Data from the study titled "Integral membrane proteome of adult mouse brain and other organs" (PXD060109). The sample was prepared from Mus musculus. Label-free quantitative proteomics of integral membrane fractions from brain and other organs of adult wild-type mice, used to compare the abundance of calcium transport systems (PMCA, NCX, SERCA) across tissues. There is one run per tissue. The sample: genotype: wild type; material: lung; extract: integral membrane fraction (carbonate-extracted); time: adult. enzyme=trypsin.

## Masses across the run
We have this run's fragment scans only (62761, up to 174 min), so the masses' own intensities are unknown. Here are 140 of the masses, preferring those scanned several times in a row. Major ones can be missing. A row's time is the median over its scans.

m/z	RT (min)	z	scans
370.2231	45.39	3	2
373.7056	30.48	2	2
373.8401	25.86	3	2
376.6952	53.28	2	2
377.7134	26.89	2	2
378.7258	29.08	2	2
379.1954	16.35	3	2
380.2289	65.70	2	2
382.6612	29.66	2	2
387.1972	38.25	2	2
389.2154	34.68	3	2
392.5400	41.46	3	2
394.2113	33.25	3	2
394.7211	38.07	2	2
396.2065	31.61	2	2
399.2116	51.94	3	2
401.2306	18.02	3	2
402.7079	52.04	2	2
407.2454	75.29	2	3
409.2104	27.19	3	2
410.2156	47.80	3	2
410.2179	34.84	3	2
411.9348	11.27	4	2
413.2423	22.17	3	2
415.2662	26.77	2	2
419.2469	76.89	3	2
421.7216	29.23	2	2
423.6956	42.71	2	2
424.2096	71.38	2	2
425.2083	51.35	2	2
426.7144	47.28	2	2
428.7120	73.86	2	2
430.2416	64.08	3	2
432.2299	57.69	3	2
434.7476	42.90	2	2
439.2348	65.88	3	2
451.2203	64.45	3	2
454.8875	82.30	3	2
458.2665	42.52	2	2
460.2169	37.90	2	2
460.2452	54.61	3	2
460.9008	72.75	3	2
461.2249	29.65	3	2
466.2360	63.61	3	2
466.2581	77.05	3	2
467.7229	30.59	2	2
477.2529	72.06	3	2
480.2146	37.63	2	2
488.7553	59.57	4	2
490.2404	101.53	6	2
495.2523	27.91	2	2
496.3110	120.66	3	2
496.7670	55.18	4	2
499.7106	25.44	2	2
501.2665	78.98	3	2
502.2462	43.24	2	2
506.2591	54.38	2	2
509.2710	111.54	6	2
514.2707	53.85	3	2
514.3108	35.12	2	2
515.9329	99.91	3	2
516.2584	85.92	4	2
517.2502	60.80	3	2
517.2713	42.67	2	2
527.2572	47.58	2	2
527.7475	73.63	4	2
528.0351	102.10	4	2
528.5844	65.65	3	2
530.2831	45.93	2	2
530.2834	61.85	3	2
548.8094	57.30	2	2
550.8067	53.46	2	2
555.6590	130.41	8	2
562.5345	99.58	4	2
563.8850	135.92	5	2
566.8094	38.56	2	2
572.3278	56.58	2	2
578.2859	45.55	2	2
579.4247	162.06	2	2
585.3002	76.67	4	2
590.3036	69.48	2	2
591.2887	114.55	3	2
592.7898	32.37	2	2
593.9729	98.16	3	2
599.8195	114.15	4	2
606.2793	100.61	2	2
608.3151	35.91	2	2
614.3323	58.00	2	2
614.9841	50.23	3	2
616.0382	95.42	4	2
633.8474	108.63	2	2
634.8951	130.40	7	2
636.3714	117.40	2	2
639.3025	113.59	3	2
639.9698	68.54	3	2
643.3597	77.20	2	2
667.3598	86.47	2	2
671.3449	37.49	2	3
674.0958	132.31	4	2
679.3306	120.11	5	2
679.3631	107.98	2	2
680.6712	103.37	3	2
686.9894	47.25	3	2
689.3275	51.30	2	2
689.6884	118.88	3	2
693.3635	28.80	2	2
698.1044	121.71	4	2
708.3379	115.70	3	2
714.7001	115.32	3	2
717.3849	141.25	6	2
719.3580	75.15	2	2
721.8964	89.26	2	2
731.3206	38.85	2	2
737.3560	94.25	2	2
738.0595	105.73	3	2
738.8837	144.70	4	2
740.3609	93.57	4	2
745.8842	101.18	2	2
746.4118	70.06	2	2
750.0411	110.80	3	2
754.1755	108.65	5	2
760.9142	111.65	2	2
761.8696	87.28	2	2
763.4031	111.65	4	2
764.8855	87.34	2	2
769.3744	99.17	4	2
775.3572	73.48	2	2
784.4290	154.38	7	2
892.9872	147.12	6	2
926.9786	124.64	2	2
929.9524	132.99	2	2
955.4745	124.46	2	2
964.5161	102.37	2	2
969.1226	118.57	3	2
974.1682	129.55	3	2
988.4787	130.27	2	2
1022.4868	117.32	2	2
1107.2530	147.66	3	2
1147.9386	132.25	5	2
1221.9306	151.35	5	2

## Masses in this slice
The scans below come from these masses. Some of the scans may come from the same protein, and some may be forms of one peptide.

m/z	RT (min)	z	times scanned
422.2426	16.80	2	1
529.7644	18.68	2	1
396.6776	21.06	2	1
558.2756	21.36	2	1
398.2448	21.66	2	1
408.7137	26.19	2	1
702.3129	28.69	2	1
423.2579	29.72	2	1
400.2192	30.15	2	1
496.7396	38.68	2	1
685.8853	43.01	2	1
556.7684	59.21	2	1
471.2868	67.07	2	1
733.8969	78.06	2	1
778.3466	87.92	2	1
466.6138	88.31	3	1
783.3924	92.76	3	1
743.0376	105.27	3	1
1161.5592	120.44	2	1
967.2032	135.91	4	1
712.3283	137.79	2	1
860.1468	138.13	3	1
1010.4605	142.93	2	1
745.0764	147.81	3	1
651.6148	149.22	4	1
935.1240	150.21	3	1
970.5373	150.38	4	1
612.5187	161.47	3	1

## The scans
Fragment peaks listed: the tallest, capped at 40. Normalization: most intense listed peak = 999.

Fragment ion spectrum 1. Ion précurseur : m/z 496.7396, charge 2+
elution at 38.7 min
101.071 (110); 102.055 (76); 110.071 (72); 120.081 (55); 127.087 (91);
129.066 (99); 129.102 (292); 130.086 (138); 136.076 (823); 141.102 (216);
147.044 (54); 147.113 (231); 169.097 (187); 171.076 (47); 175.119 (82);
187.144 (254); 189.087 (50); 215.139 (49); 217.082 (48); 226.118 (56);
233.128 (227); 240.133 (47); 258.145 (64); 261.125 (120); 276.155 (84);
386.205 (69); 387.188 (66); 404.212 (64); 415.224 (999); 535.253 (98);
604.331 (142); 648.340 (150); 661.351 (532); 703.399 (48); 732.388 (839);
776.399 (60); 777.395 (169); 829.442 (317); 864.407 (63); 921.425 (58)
Ranked matches:
1. AGSELC(cam)EVK, 95%
Source protein: Exostosin-like 3 (Extl3, Q9WVL6)
Identified fragments: 147.113 is y1 | 535.253 is y4 | 648.340 is y5 | 864.407 is y7 | 921.425 is y8 | 129.066 is b2 | 129.102 is y1-H2O | 130.086 is y1-NH3 | 101.071 is a2 | 102.055 is imm(E)
Likely also present: YPAGSLQEK, charge 2, m/z 496.76; its peaks: 261.125 is b2 | 276.155 is y2 | 404.212 is y3 | 604.331 is y5 | 661.351 is y6 | 732.388 is y7 | 829.442 is y8

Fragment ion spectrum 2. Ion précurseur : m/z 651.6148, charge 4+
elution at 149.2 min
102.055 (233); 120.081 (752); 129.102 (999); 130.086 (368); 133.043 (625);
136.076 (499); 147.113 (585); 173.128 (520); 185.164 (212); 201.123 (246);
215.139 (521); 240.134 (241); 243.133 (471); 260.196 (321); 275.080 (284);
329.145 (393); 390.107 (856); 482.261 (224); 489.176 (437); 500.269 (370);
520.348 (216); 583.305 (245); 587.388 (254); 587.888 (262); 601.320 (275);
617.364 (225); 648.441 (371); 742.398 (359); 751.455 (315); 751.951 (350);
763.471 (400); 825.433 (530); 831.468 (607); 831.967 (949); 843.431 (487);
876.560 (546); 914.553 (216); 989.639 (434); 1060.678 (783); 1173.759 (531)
Ranked matches:
1. IEKELETVC(cam)NDVLALLDKFLIK, 99%
Source protein: 14-3-3 protein eta (Ywhah, P68510)
Identified fragments: 147.113 is y1 | 260.196 is y2 | 520.348 is y4 | 648.441 is y5 | 763.471 is y6 | 876.560 is y7 | 989.639 is y8 | 1060.678 is y9 | 1173.759 is y10 | 587.388 is y10^2 | 751.455 is y13^2 | 831.468 is y14^2 | 243.133 is b2 | 500.269 is b4 | 742.398 is b6 | 129.102 is y1-H2O | 130.086 is y1-NH3 | 482.261 is b4-H2O | 825.433 is b7-H2O | 215.139 is a2 | 173.128 is TV-CO internal | 201.123 is TV internal | 275.080 is C(cam)N internal | 329.145 is NDV internal | 390.107 is C(cam)ND internal | 489.176 is VC(cam)ND internal | 102.055 is imm(E) | 120.081 is imm(F) | 133.043 is imm(C(cam)) | 587.888 is y10^2 M+1 | 751.951 is y13^2 M+1 | 831.967 is y14^2 M+1

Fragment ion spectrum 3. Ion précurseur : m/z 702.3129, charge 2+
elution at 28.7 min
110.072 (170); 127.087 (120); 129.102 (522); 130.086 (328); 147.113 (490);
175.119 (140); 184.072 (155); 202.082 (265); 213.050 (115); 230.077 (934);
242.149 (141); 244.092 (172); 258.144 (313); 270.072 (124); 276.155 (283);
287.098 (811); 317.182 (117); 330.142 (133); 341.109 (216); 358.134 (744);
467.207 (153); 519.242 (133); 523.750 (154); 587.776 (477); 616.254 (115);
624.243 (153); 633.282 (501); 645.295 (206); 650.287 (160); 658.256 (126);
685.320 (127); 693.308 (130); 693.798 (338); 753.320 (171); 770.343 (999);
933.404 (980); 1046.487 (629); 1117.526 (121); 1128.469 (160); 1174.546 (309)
Ranked matches:
1. NDGALYHNNEEK, 99%
Source protein: SPRY domain-containing protein 7 (Spryd7, Q3TFQ1)
Identified fragments: 147.113 is y1 | 276.155 is y2 | 519.242 is y4 | 633.282 is y5 | 770.343 is y6 | 933.404 is y7 | 467.207 is y7^2 | 1046.487 is y8 | 523.750 is y8^2 | 1117.526 is y9 | 1174.546 is y10 | 587.776 is y10^2 | 645.295 is y11^2 | 230.077 is b2 | 287.098 is b3 | 358.134 is b4 | 1128.469 is b10 | 129.102 is y1-H2O | 130.086 is y1-NH3 | 258.144 is y2-H2O | 616.254 is y5-NH3 | 213.050 is b2-NH3 | 270.072 is b3-NH3 | 341.109 is b4-NH3 | 202.082 is a2 | 330.142 is a4 | 693.308 is precursor-H2O^2 | 693.798 is precursor-NH3^2 | 242.149 is GAL internal | 244.092 is NE internal | 110.072 is imm(H)

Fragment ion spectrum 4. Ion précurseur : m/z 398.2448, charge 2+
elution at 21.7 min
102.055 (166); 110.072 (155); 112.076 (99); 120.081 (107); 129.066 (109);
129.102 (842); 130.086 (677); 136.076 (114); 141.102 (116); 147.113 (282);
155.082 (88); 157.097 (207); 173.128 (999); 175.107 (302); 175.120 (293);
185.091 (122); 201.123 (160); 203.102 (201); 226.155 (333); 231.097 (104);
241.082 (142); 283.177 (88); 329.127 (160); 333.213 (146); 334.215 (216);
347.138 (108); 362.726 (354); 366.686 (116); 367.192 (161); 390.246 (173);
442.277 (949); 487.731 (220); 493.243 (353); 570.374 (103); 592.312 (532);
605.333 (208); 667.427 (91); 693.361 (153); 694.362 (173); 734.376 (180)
Ranked matches:
1. AGPKPGLR, 99%
Source protein: Vitamin K-dependent gamma-carboxylase (Ggcx, Q9QYC7)
Identified fragments: 175.120 is y1 | 442.277 is y4 | 570.374 is y5 | 667.427 is y6 | 334.215 is y6^2 | 362.726 is y7^2 | 129.066 is b2 | 283.177 is GPK internal

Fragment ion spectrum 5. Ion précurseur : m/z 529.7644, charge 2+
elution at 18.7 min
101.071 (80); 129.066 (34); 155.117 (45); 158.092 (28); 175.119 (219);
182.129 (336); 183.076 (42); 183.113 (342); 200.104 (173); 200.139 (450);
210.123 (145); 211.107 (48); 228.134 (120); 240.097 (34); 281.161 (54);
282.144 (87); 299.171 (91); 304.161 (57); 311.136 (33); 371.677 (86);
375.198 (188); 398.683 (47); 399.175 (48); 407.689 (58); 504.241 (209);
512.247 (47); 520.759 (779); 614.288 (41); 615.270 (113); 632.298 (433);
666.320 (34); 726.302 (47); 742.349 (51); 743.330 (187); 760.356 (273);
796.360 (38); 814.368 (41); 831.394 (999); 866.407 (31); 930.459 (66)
Ranked matches:
1. QVAQQEAER, 99%
Source protein: Prohibitin 1 (Phb1, P67778)
Identified fragments: 175.119 is y1 | 304.161 is y2 | 375.198 is y3 | 504.241 is y4 | 632.298 is y5 | 760.356 is y6 | 831.394 is y7 | 930.459 is y8 | 228.134 is b2 | 299.171 is b3 | 158.092 is y1-NH3 | 614.288 is y5-H2O | 615.270 is y5-NH3 | 742.349 is y6-H2O | 743.330 is y6-NH3 | 371.677 is y6-H2O^2 | 814.368 is y7-NH3 | 407.689 is y7-NH3^2 | 210.123 is b2-H2O | 211.107 is b2-NH3 | 281.161 is b3-H2O | 282.144 is b3-NH3 | 666.320 is b6-H2O | 101.071 is a1 | 200.139 is a2 | 520.759 is precursor-H2O^2 | 200.104 is AQ internal

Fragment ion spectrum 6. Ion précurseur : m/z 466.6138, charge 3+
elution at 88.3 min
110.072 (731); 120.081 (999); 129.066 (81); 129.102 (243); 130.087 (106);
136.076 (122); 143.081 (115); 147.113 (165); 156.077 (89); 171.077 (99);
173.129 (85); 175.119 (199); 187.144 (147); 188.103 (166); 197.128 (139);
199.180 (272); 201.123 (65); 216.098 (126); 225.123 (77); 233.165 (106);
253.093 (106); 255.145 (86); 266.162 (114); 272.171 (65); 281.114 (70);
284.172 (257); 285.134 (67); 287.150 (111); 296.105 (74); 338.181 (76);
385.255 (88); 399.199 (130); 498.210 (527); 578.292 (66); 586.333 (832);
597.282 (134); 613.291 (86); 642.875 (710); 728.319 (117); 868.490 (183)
Ranked matches:
1. ILFRPVASQ(deam)LPR, 95%
Source protein: Prohibitin 1 (Phb1, P67778)
Identified fragments: 175.119 is y1 | 272.171 is y2 | 385.255 is y3 | 868.490 is y8 | 586.333 is y10^2 | 642.875 is y11^2 | 255.145 is y2-NH3 | 199.180 is a2 | 197.128 is PV internal | 120.081 is imm(F)

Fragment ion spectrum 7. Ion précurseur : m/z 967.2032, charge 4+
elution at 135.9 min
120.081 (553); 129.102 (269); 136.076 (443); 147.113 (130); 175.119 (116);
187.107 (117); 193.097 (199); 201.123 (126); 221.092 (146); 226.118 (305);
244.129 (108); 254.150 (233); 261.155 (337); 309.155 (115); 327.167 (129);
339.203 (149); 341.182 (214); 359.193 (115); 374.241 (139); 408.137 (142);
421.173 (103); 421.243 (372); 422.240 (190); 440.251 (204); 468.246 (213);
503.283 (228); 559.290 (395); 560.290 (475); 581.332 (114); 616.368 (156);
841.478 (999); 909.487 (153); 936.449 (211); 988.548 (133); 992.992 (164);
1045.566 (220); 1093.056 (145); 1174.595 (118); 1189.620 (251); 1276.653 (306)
Ranked matches:
1. GTISVGVDATDLFDRYDEEYEDVSGSGFPQIEINK, 90%
Source protein: DnaJ homolog subfamily C member 11 (Dnajc11, Q5U458)
Identified fragments: 147.113 is y1 | 261.155 is y2 | 374.241 is y3 | 503.283 is y4 | 616.368 is y5 | 841.478 is y7 | 421.243 is y7^2 | 988.548 is y8 | 1045.566 is y9 | 1189.620 is y11 | 359.193 is b4 | 1276.653 is b13 | 129.102 is y1-H2O | 244.129 is y2-NH3 | 254.150 is b3-H2O | 341.182 is b4-H2O | 440.251 is b5-H2O | 187.107 is SV internal | 201.123 is IS internal | 226.118 is PQ internal | 339.203 is PQI internal | 408.137 is YDE internal | 468.246 is PQIE internal | 581.332 is PQIEI internal | 120.081 is imm(F) | 136.076 is imm(Y)

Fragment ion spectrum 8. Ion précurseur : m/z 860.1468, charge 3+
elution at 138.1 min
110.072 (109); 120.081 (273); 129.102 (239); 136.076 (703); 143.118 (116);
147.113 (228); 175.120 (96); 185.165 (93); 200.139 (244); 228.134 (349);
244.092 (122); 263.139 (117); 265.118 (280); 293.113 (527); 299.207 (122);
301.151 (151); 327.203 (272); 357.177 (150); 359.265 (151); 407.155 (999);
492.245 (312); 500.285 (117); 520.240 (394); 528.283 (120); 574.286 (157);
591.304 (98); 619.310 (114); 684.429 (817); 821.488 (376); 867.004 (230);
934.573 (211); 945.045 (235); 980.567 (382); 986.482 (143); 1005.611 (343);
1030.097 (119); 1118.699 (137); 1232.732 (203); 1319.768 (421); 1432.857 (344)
Ranked matches:
1. YENLVAGVSGGVLSNLALHPLDLVK, 99%
Source protein: Solute carrier family 25 member 32 (Slc25a32, Q8BMG8)
Identified fragments: 147.113 is y1 | 359.265 is y3 | 684.429 is y6 | 821.488 is y7 | 934.573 is y8 | 1005.611 is y9 | 1118.699 is y10 | 1232.732 is y11 | 1319.768 is y12 | 1432.857 is y13 | 867.004 is y17^2 | 945.045 is y19^2 | 980.567 is y20^2 | 1030.097 is y21^2 | 293.113 is b2 | 407.155 is b3 | 520.240 is b4 | 619.310 is b5 | 129.102 is y1-H2O | 265.118 is a2 | 492.245 is a4 | 200.139 is NL-CO internal | 228.134 is NL internal | 244.092 is EN internal | 301.151 is GVSG internal | 327.203 is NLV internal | 357.177 is ENL internal | 110.072 is imm(H) | 136.076 is imm(Y)

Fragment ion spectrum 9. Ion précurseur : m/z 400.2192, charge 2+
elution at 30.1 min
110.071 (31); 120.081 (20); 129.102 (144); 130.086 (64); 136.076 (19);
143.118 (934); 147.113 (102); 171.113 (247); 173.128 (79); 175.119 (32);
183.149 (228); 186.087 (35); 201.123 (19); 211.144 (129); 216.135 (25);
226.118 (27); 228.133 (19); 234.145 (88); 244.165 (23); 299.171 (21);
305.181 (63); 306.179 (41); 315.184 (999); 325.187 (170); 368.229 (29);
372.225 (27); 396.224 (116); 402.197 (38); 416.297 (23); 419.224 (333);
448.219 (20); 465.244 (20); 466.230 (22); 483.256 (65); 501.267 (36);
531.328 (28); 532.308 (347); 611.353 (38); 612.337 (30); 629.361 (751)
Ranked matches:
1. VAAGQEPK, 70%
2. GAVAEGPAK, 15%
3. other, 15%
Source protein: Adenosine 5'-monophosphoramidase HINT3 (Hint3, Q9CPS6), if the peptide is right
Identified fragments, assuming the first: 147.113 is y1 | 244.165 is y2 | 501.267 is y4 | 171.113 is b2 | 299.171 is b4 | 129.102 is y1-H2O | 130.086 is y1-NH3 | 483.256 is y4-H2O | 143.118 is a2
Likely also present: AVPLNASK, charge 2, m/z 400.24; its peaks: 234.145 is y2 | 305.181 is y3 | 419.224 is y4 | 532.308 is y5 | 629.361 is y6

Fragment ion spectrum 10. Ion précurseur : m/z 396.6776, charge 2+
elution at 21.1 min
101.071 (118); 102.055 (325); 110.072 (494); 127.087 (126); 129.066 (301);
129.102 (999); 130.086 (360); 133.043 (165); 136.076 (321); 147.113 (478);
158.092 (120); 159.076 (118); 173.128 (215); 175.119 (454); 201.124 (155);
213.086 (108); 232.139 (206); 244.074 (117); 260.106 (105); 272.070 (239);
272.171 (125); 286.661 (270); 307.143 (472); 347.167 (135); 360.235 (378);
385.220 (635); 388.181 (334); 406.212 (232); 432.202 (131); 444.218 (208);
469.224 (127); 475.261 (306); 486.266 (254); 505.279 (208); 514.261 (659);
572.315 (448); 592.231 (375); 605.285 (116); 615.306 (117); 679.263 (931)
Ranked matches: no peptide assigned

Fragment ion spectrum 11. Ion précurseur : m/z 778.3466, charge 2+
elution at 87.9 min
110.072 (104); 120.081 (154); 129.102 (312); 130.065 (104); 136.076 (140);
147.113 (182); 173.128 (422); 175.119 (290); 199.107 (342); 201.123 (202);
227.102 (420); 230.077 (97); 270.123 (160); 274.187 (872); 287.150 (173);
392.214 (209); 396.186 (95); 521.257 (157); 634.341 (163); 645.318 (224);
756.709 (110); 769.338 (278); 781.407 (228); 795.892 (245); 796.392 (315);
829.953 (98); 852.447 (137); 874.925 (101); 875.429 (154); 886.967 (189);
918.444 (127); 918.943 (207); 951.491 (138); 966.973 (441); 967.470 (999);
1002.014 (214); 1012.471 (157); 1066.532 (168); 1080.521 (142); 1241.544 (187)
Ranked matches: unknown

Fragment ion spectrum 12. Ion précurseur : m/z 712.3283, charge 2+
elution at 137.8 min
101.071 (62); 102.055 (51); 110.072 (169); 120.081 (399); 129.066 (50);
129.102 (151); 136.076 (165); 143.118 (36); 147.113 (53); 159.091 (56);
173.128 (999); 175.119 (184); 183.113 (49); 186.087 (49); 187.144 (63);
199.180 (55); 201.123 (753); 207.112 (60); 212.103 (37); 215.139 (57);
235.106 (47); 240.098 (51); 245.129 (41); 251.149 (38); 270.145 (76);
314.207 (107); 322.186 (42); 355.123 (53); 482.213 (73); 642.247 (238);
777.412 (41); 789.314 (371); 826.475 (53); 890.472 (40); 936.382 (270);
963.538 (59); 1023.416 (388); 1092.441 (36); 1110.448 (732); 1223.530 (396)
Ranked matches:
1. SILSSFFC(cam)C(cam)FR, 99%
Source protein: CTD small phosphatase-like protein (Ctdspl, P58465)
Identified fragments: 175.119 is y1 | 322.186 is y2 | 482.213 is y3 | 642.247 is y4 | 789.314 is y5 | 936.382 is y6 | 1023.416 is y7 | 1110.448 is y8 | 1223.530 is y9 | 201.123 is b2 | 314.207 is b3 | 1092.441 is y8-H2O | 183.113 is b2-H2O | 173.128 is a2 | 207.112 is SF-CO internal | 235.106 is SF internal | 120.081 is imm(F)

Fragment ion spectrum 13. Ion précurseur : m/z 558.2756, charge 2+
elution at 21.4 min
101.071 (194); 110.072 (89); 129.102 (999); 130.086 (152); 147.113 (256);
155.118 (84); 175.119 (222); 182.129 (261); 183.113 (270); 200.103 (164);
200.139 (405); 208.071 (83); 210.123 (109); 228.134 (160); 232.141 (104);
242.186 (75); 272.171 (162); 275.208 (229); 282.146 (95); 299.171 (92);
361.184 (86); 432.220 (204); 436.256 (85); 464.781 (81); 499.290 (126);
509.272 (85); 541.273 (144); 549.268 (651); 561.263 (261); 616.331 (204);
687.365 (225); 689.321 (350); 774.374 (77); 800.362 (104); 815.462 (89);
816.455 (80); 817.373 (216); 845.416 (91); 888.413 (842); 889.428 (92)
Against scan 5, this peptide measures about 57.02 Da heavier. Recurring here: scan 5's b2, b3 and y1. Shifted by that mass: that scan's y2 to 361.184, y3 to 432.220, y4 to 561.263, y5 to 689.321, y6 to 817.373.
Ranked matches:
1. QVAQQEAE(cam)R, 75%
2. other, 25%
Source protein: Prohibitin 1 (Phb1, P67778), if the peptide is right
Identified fragments: 175.119 is y1 | 361.184 is y2 | 432.220 is y3 | 561.263 is y4 | 689.321 is y5 | 817.373 is y6 | 888.413 is y7 | 228.134 is b2 | 299.171 is b3 | 210.123 is b2-H2O | 282.146 is b3-NH3 | 101.071 is a1 | 200.139 is a2 | 549.268 is precursor-H2O^2 | 200.103 is AQ internal

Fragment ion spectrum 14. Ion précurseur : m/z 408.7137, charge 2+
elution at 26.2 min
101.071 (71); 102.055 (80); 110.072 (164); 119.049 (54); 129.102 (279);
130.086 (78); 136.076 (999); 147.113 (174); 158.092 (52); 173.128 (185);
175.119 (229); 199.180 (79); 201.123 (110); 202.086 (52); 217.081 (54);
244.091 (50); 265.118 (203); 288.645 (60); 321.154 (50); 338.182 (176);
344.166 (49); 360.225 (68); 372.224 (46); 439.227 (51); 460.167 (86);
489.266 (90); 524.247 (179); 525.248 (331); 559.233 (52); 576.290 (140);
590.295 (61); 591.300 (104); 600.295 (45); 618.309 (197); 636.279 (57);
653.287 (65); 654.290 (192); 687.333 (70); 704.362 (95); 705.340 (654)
Ranked matches: unassigned

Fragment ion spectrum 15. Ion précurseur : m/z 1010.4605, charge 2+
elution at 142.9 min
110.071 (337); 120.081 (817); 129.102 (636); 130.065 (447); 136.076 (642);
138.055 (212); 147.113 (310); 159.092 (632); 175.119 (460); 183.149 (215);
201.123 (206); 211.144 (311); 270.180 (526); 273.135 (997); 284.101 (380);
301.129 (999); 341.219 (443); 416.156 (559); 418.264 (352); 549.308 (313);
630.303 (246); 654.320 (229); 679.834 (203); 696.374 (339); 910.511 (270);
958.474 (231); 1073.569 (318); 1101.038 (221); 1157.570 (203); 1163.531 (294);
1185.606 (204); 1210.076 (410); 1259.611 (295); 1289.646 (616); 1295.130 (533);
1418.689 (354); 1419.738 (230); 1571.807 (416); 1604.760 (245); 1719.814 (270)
Ranked matches:
1. NWDWESEYTLFMSALK, 99%
Source protein: Protein O-mannosyl-transferase TMTC3 (Tmtc3, Q8BRH0)
Identified fragments: 147.113 is y1 | 418.264 is y4 | 549.308 is y5 | 696.374 is y6 | 910.511 is y8 | 1073.569 is y9 | 1289.646 is y11 | 1418.689 is y12 | 1604.760 is y13 | 301.129 is b2 | 416.156 is b3 | 129.102 is y1-H2O | 284.101 is b2-NH3 | 273.135 is a2 | 120.081 is imm(F) | 136.076 is imm(Y) | 159.092 is imm(W)

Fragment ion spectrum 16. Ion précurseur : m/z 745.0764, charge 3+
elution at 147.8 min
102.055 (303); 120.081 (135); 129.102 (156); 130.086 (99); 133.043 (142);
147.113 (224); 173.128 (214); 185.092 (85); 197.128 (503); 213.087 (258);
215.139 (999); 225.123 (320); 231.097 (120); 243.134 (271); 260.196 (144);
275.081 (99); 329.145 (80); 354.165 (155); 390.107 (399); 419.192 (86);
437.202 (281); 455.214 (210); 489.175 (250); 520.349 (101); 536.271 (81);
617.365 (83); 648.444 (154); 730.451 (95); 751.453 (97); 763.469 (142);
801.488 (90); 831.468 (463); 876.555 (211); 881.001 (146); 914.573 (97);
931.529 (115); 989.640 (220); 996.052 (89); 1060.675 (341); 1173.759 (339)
Against scan 2, the neutral mass is about 370.22 Da lighter. The peaks in common include that scan's y5, y6, y7, y8, y9, y10, y13^2 and y14^2.
Ranked matches:
1. ELETVC(cam)NDVLALLDKFLIK, 99%
Source protein: 14-3-3 protein eta (Ywhah, P68510)
Identified fragments: 147.113 is y1 | 260.196 is y2 | 520.349 is y4 | 648.444 is y5 | 763.469 is y6 | 876.555 is y7 | 989.640 is y8 | 1060.675 is y9 | 1173.759 is y10 | 751.453 is y13^2 | 831.468 is y14^2 | 881.001 is y15^2 | 931.529 is y16^2 | 996.052 is y17^2 | 243.134 is b2 | 129.102 is y1-H2O | 130.086 is y1-NH3 | 225.123 is b2-H2O | 354.165 is b3-H2O | 455.214 is b4-H2O | 102.055 is a1 | 215.139 is a2 | 213.087 is ET-H2O internal | 231.097 is ET internal | 275.081 is C(cam)N internal | 329.145 is NDV internal | 390.107 is C(cam)ND internal | 489.175 is VC(cam)ND internal | 120.081 is imm(F) | 133.043 is imm(C(cam))

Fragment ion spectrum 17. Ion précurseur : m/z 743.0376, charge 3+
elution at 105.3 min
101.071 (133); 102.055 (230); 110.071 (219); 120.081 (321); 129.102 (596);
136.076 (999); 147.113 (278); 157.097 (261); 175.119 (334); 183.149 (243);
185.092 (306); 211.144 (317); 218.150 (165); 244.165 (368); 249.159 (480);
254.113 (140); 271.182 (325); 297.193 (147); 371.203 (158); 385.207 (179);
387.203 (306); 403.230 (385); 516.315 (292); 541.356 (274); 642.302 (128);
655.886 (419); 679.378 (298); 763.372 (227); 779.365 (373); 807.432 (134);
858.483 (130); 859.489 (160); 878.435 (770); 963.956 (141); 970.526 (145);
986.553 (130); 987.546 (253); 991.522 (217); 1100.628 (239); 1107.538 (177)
Ranked matches: unknown

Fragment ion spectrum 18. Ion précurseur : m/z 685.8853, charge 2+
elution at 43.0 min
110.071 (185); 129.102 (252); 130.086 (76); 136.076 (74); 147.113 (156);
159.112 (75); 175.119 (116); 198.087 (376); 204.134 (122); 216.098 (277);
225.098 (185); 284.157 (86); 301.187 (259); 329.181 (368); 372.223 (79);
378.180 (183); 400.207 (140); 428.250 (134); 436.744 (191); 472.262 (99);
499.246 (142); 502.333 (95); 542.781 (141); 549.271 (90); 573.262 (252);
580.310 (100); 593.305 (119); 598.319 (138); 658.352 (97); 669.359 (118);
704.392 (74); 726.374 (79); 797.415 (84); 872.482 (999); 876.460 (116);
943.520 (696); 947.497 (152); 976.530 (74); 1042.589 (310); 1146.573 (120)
Ranked matches:
1. GSALVAPASDKVQK, 99%
Source protein: Vitamin K-dependent gamma-carboxylase (Ggcx, Q9QYC7)
Identified fragments: 147.113 is y1 | 502.333 is y4 | 704.392 is y6 | 872.482 is y8 | 436.744 is y8^2 | 943.520 is y9 | 472.262 is y9^2 | 1042.589 is y10 | 216.098 is b3 | 329.181 is b4 | 428.250 is b5 | 129.102 is y1-H2O | 130.086 is y1-NH3 | 198.087 is b3-H2O | 301.187 is a4 | 598.319 is PASDKV internal

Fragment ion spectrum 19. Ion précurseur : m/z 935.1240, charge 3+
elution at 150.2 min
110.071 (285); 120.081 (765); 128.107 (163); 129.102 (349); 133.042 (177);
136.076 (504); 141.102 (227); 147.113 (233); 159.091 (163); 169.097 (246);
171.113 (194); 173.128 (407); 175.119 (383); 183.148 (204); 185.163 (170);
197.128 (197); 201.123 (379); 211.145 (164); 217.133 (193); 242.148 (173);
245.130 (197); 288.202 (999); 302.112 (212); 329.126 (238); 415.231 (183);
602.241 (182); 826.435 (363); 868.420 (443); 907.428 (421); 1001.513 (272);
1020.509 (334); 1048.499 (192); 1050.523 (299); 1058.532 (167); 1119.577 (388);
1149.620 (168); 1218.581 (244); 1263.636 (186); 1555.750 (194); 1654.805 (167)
Ranked matches:
1. VTPAC(cam)C(cam)ITFVVYENVSHFLYDLR, 90%
Source protein: Solute carrier family 25 member 32 (Slc25a32, Q8BMG8)
Identified fragments: 175.119 is y1 | 288.202 is y2 | 826.435 is y6 | 1050.523 is y8 | 1149.620 is y9 | 1263.636 is y10 | 1555.750 is y12 | 1654.805 is y13 | 1001.513 is y16^2 | 868.420 is y21^3 | 201.123 is b2 | 173.128 is a2 | 141.102 is PA-CO internal | 169.097 is PA internal | 329.126 is PAC(cam) internal | 602.241 is PAC(cam)C(cam)I internal | 110.071 is imm(H) | 120.081 is imm(F) | 133.042 is imm(C(cam)) | 136.076 is imm(Y)

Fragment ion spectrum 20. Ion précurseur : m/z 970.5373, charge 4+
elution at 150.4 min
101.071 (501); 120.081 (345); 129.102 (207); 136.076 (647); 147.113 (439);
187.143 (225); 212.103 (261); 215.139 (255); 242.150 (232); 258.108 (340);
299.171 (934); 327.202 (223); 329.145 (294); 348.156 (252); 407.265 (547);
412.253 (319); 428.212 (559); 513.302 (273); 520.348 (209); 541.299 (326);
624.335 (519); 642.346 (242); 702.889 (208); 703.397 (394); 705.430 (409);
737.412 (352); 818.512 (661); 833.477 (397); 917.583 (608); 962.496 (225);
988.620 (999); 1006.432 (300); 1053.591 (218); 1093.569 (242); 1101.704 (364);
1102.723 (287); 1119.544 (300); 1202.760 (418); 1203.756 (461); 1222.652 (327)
Ranked matches:
1. VAQEITIGQLIPHLQGTDQEIQTYTIAVINALFLK, 90%
Source protein: Engulfment and cell motility protein 1 (Elmo1, Q8BPU7)
Identified fragments: 147.113 is y1 | 407.265 is y3 | 520.348 is y4 | 705.430 is y6 | 818.512 is y7 | 917.583 is y8 | 988.620 is y9 | 1101.704 is y10 | 1202.760 is y11 | 299.171 is b3 | 428.212 is b4 | 541.299 is b5 | 642.346 is b6 | 1053.591 is b10 | 129.102 is y1-H2O | 624.335 is b6-H2O | 737.412 is b7-H2O | 513.302 is a5 | 187.143 is IT-CO internal | 215.139 is IT internal | 242.150 is QL internal | 258.108 is QE internal | 327.202 is VIN internal | 329.145 is AQE internal | 412.253 is IGQL internal | 101.071 is imm(Q) | 120.081 is imm(F) | 136.076 is imm(Y) | 1203.756 is y11 M+1

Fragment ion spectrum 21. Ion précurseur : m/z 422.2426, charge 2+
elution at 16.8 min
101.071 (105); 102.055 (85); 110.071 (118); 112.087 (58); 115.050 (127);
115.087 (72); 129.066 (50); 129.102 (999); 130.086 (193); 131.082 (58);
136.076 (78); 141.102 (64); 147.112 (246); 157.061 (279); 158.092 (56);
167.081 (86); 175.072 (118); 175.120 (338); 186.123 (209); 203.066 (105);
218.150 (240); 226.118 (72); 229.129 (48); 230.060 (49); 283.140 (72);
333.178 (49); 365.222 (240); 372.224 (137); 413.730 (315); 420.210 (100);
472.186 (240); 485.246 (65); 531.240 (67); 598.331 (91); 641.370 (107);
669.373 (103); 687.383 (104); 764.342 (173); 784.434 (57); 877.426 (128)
Ranked matches:
1. RAEQLAR, 85%
2. RAAELGAR, 10%
Source protein: Vacuolar protein sorting-associated protein 16 homolog (Vps16, Q920Q4) (or a close relative)
Identified fragments, assuming the first: 175.120 is y1 | 687.383 is y6 | 485.246 is b4 | 598.331 is b5 | 669.373 is b6 | 158.092 is y1-NH3 | 229.129 is y2-NH3 | 641.370 is a6 | 413.730 is precursor-NH3^2 | 101.071 is imm(Q) | 102.055 is imm(E) | 112.087 is imm(R-NH3)
Likely also present: SDGKISEQSDAK, charge 3, m/z 422.20; its peaks: 147.112 is y1 | 203.066 is b2 | 218.150 is y2 | 333.178 is y3 | 420.210 is y4 | 764.342 is y7 | 877.426 is y8

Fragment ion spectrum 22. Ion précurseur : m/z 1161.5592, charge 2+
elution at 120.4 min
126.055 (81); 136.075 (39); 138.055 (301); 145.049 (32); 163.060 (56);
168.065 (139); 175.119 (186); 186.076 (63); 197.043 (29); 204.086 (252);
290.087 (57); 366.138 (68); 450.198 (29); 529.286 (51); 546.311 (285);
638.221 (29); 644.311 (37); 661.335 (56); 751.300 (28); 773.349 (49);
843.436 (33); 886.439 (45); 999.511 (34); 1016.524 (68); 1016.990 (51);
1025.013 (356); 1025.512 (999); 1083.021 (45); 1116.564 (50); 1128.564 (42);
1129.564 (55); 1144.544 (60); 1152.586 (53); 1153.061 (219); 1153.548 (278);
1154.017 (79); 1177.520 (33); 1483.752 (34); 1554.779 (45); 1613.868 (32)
Ranked matches:
1. ASDGFC(cam)IAQNIELIEDSQRR, 90%
Source protein: Lymphocyte antigen 6C1 (Ly6c1, P0CW02) (or a close relative)
Identified fragments: 175.119 is y1 | 546.311 is y4 | 661.335 is y5 | 1025.013 is y17^2 | 638.221 is b6 | 751.300 is b7 | 1177.520 is b11 | 529.286 is y4-NH3 | 644.311 is y5-NH3 | 773.349 is y6-NH3 | 886.439 is y7-NH3 | 999.511 is y8-NH3 | 1128.564 is y9-NH3 | 1483.752 is y12-NH3 | 1554.779 is y13-NH3 | 1153.061 is precursor-NH3^2 | 1129.564 is y9-NH3 M+1

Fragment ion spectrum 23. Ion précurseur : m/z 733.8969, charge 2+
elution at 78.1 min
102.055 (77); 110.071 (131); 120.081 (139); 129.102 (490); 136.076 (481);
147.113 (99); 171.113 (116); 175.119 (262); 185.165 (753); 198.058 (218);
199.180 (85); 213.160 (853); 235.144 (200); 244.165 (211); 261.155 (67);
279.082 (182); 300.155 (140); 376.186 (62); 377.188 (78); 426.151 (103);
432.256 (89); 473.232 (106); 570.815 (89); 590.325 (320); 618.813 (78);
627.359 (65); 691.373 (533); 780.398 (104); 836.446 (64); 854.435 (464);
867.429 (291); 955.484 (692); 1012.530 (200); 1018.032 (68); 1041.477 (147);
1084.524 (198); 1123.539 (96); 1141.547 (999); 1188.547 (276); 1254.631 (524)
Ranked matches:
1. VLLGETYTGTSVAR, 99%
Source protein: Serine/threonine-protein kinase LMTK2 (Lmtk2, Q3TYD6)
Identified fragments: 175.119 is y1 | 432.256 is y4 | 590.325 is y6 | 691.373 is y7 | 854.435 is y8 | 955.484 is y9 | 1084.524 is y10 | 1141.547 is y11 | 1254.631 is y12 | 213.160 is b2 | 1123.539 is y11-H2O | 618.813 is y12-H2O^2 | 185.165 is a2 | 171.113 is LG internal | 300.155 is LGE internal | 102.055 is imm(E) | 136.076 is imm(Y)

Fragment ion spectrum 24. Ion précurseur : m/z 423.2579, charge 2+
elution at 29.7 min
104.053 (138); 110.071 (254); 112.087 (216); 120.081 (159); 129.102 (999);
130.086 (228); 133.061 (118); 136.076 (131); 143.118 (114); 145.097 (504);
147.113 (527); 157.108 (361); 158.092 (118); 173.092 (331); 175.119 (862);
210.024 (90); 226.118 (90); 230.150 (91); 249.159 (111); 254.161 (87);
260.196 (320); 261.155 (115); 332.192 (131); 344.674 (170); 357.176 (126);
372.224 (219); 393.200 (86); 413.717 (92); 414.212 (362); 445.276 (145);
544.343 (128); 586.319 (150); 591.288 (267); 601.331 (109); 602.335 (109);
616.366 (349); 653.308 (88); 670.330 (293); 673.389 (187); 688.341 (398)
Ranked matches:
1. TKLQDIK, 25%
2. other, 75%
Source protein: Vitamin K-dependent gamma-carboxylase (Ggcx, Q9QYC7), if the peptide is right
Identified fragments: 147.113 is y1 | 260.196 is y2 | 616.366 is y5 | 230.150 is b2 | 586.319 is b5 | 129.102 is y1-H2O | 130.086 is y1-NH3
Likely also present: TAEVLANK, charge 2, m/z 423.24; its peaks: 173.092 is b2 | 261.155 is y2 | 332.192 is y3 | 445.276 is y4 | 544.343 is y5 | 673.389 is y6

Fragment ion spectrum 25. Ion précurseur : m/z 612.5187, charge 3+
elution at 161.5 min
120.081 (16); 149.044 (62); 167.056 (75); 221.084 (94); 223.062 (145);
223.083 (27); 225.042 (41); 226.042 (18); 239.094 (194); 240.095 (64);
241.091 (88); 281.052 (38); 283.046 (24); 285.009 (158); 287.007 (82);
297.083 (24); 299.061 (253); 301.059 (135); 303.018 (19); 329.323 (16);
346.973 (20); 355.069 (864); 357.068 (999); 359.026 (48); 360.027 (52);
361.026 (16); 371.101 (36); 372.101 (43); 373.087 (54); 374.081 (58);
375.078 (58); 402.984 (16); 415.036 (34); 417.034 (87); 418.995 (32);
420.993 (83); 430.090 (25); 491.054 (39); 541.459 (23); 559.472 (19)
Ranked matches: no peptide assigned

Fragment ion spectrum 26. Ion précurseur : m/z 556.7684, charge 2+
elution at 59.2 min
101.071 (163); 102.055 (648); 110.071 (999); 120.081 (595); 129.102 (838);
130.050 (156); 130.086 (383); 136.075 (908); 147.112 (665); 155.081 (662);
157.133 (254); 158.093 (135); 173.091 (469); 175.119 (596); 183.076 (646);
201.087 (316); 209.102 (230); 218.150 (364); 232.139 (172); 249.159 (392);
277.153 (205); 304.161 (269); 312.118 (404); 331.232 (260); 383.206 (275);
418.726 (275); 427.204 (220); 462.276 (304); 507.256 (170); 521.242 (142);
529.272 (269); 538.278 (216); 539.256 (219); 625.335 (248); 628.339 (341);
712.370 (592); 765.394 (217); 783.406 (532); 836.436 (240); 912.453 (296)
Ranked matches:
1. EAEASYMLAK, 99%
Source protein: Protein O-mannosyl-transferase TMTC3 (Tmtc3, Q8BRH0)
Identified fragments: 147.112 is y1 | 218.150 is y2 | 331.232 is y3 | 462.276 is y4 | 625.335 is y5 | 712.370 is y6 | 783.406 is y7 | 912.453 is y8 | 201.087 is b2 | 129.102 is y1-H2O | 130.086 is y1-NH3 | 765.394 is y7-H2O | 383.206 is y7-H2O^2 | 183.076 is b2-H2O | 312.118 is b3-H2O | 102.055 is a1 | 173.091 is a2 | 136.075 is imm(Y)

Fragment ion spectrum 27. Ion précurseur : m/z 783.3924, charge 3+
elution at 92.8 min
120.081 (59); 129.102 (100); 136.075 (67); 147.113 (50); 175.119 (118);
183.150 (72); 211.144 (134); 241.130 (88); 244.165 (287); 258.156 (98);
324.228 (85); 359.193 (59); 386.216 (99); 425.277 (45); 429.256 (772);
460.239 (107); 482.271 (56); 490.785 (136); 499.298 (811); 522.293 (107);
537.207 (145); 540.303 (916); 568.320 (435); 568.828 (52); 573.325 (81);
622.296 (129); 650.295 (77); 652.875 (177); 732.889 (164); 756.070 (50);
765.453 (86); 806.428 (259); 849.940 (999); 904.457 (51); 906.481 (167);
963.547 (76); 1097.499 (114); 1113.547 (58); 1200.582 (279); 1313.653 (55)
Ranked matches:
1. TRQC(triox)LSFC(cam)PAGVPIRDPNIR, 90%
Source protein: Lymphocyte antigen 6C1 (Ly6c1, P0CW02)
Identified fragments: 175.119 is y1 | 499.298 is y4 | 490.785 is y8^2 | 568.828 is y10^2 | 652.875 is y12^2 | 732.889 is y13^2 | 806.428 is y14^2 | 849.940 is y15^2 | 906.481 is y16^2 | 258.156 is b2 | 386.216 is b3 | 537.207 is b4 | 650.295 is b5 | 482.271 is y4-NH3 | 241.130 is b2-NH3 | 622.296 is a5 | 183.150 is PI-CO internal | 211.144 is PI internal | 120.081 is imm(F)

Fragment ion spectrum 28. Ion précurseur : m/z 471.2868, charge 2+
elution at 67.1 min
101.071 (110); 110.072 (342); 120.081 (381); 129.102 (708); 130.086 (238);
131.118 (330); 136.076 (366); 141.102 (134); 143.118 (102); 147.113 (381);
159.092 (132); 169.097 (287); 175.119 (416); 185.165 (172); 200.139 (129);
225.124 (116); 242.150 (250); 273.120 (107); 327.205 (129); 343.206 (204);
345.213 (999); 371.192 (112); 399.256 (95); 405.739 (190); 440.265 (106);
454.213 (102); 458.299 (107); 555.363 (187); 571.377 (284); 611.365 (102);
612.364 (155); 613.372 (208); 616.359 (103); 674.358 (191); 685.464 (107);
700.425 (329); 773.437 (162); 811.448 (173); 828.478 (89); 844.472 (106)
Ranked matches:
1. LQELLPTK, 99%
Source protein: Vitamin K-dependent gamma-carboxylase (Ggcx, Q9QYC7)
Identified fragments: 147.113 is y1 | 345.213 is y3 | 458.299 is y4 | 571.377 is y5 | 700.425 is y6 | 828.478 is y7 | 242.150 is b2 | 371.192 is b3 | 129.102 is y1-H2O | 130.086 is y1-NH3 | 327.205 is y3-H2O | 405.739 is y7-H2O^2 | 225.124 is b2-NH3 | 101.071 is imm(Q)

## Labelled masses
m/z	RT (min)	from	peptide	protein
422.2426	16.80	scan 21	RAEQLAR	Vps16 (or a close relative)
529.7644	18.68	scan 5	QVAQQEAER	Phb1
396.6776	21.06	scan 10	no label	-
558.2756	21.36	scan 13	QVAQQEAE(cam)R (uncertain)	Phb1, if the peptide is right
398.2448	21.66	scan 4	AGPKPGLR	Ggcx
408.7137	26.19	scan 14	no label	-
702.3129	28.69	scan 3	NDGALYHNNEEK	Spryd7
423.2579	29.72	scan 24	TKLQDIK (only a guess)	Ggcx, if the peptide is right
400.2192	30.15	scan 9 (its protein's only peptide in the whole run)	VAAGQEPK (uncertain)	Hint3, if the peptide is right (rests on one peptide)
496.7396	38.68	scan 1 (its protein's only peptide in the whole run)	AGSELC(cam)EVK	Extl3 (rests on one peptide)
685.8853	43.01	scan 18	GSALVAPASDKVQK	Ggcx
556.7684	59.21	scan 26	EAEASYMLAK	Tmtc3
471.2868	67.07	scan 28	LQELLPTK	Ggcx
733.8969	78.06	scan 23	VLLGETYTGTSVAR	Lmtk2
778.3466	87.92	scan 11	no label	-
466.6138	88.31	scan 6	ILFRPVASQ(deam)LPR	Phb1
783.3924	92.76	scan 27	TRQC(triox)LSFC(cam)PAGVPIRDPNIR	Ly6c1
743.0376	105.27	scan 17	no label	-
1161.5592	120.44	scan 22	ASDGFC(cam)IAQNIELIEDSQRR	Ly6c1 (or a close relative)
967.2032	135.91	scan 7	GTISVGVDATDLFDRYDEEYEDVSGSGFPQIEINK	Dnajc11
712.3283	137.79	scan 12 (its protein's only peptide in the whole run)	SILSSFFC(cam)C(cam)FR	Ctdspl (rests on one peptide)
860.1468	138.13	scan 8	YENLVAGVSGGVLSNLALHPLDLVK	Slc25a32
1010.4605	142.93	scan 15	NWDWESEYTLFMSALK	Tmtc3
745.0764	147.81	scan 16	ELETVC(cam)NDVLALLDKFLIK	Ywhah
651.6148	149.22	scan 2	IEKELETVC(cam)NDVLALLDKFLIK	Ywhah
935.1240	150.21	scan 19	VTPAC(cam)C(cam)ITFVVYENVSHFLYDLR	Slc25a32
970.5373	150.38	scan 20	VAQEITIGQLIPHLQGTDQEIQTYTIAVINALFLK	Elmo1
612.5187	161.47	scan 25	no label	-

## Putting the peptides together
- Scans 2 and 16: 2 peptides of 14-3-3 protein eta (Ywhah, P68510). These scans cover residues 89-110 of its 246 residues.
- Scans 4, 18 and 28: 3 peptides of Vitamin K-dependent gamma-carboxylase (Ggcx, Q9QYC7). These scans cover residues 6-19, 327-334 and 352-359 of its 757 residues. Scan 24 may belong here too.
- Scans 5 and 6: 2 peptides of Prohibitin 1 (Phb1, P67778). These scans cover residues 94-105 and 187-195 of its 272 residues. Scan 13 may belong here too.
- Scans 8 and 19: 2 peptides of Solute carrier family 25 member 32 (Slc25a32, Q8BMG8). These scans cover residues 23-47 and 289-311 of its 316 residues.
- Scans 15 and 26: 2 peptides of Protein O-mannosyl-transferase TMTC3 (Tmtc3, Q8BRH0). These scans cover residues 430-445 and 503-512 of its 920 residues.
- Scans 22 and 27: 2 peptides of Lymphocyte antigen 6C1 (Ly6c1, P0CW02). These scans cover residues 48-67 and 71-90 of its 131 residues. 1 of the peptides could also come from a close relative.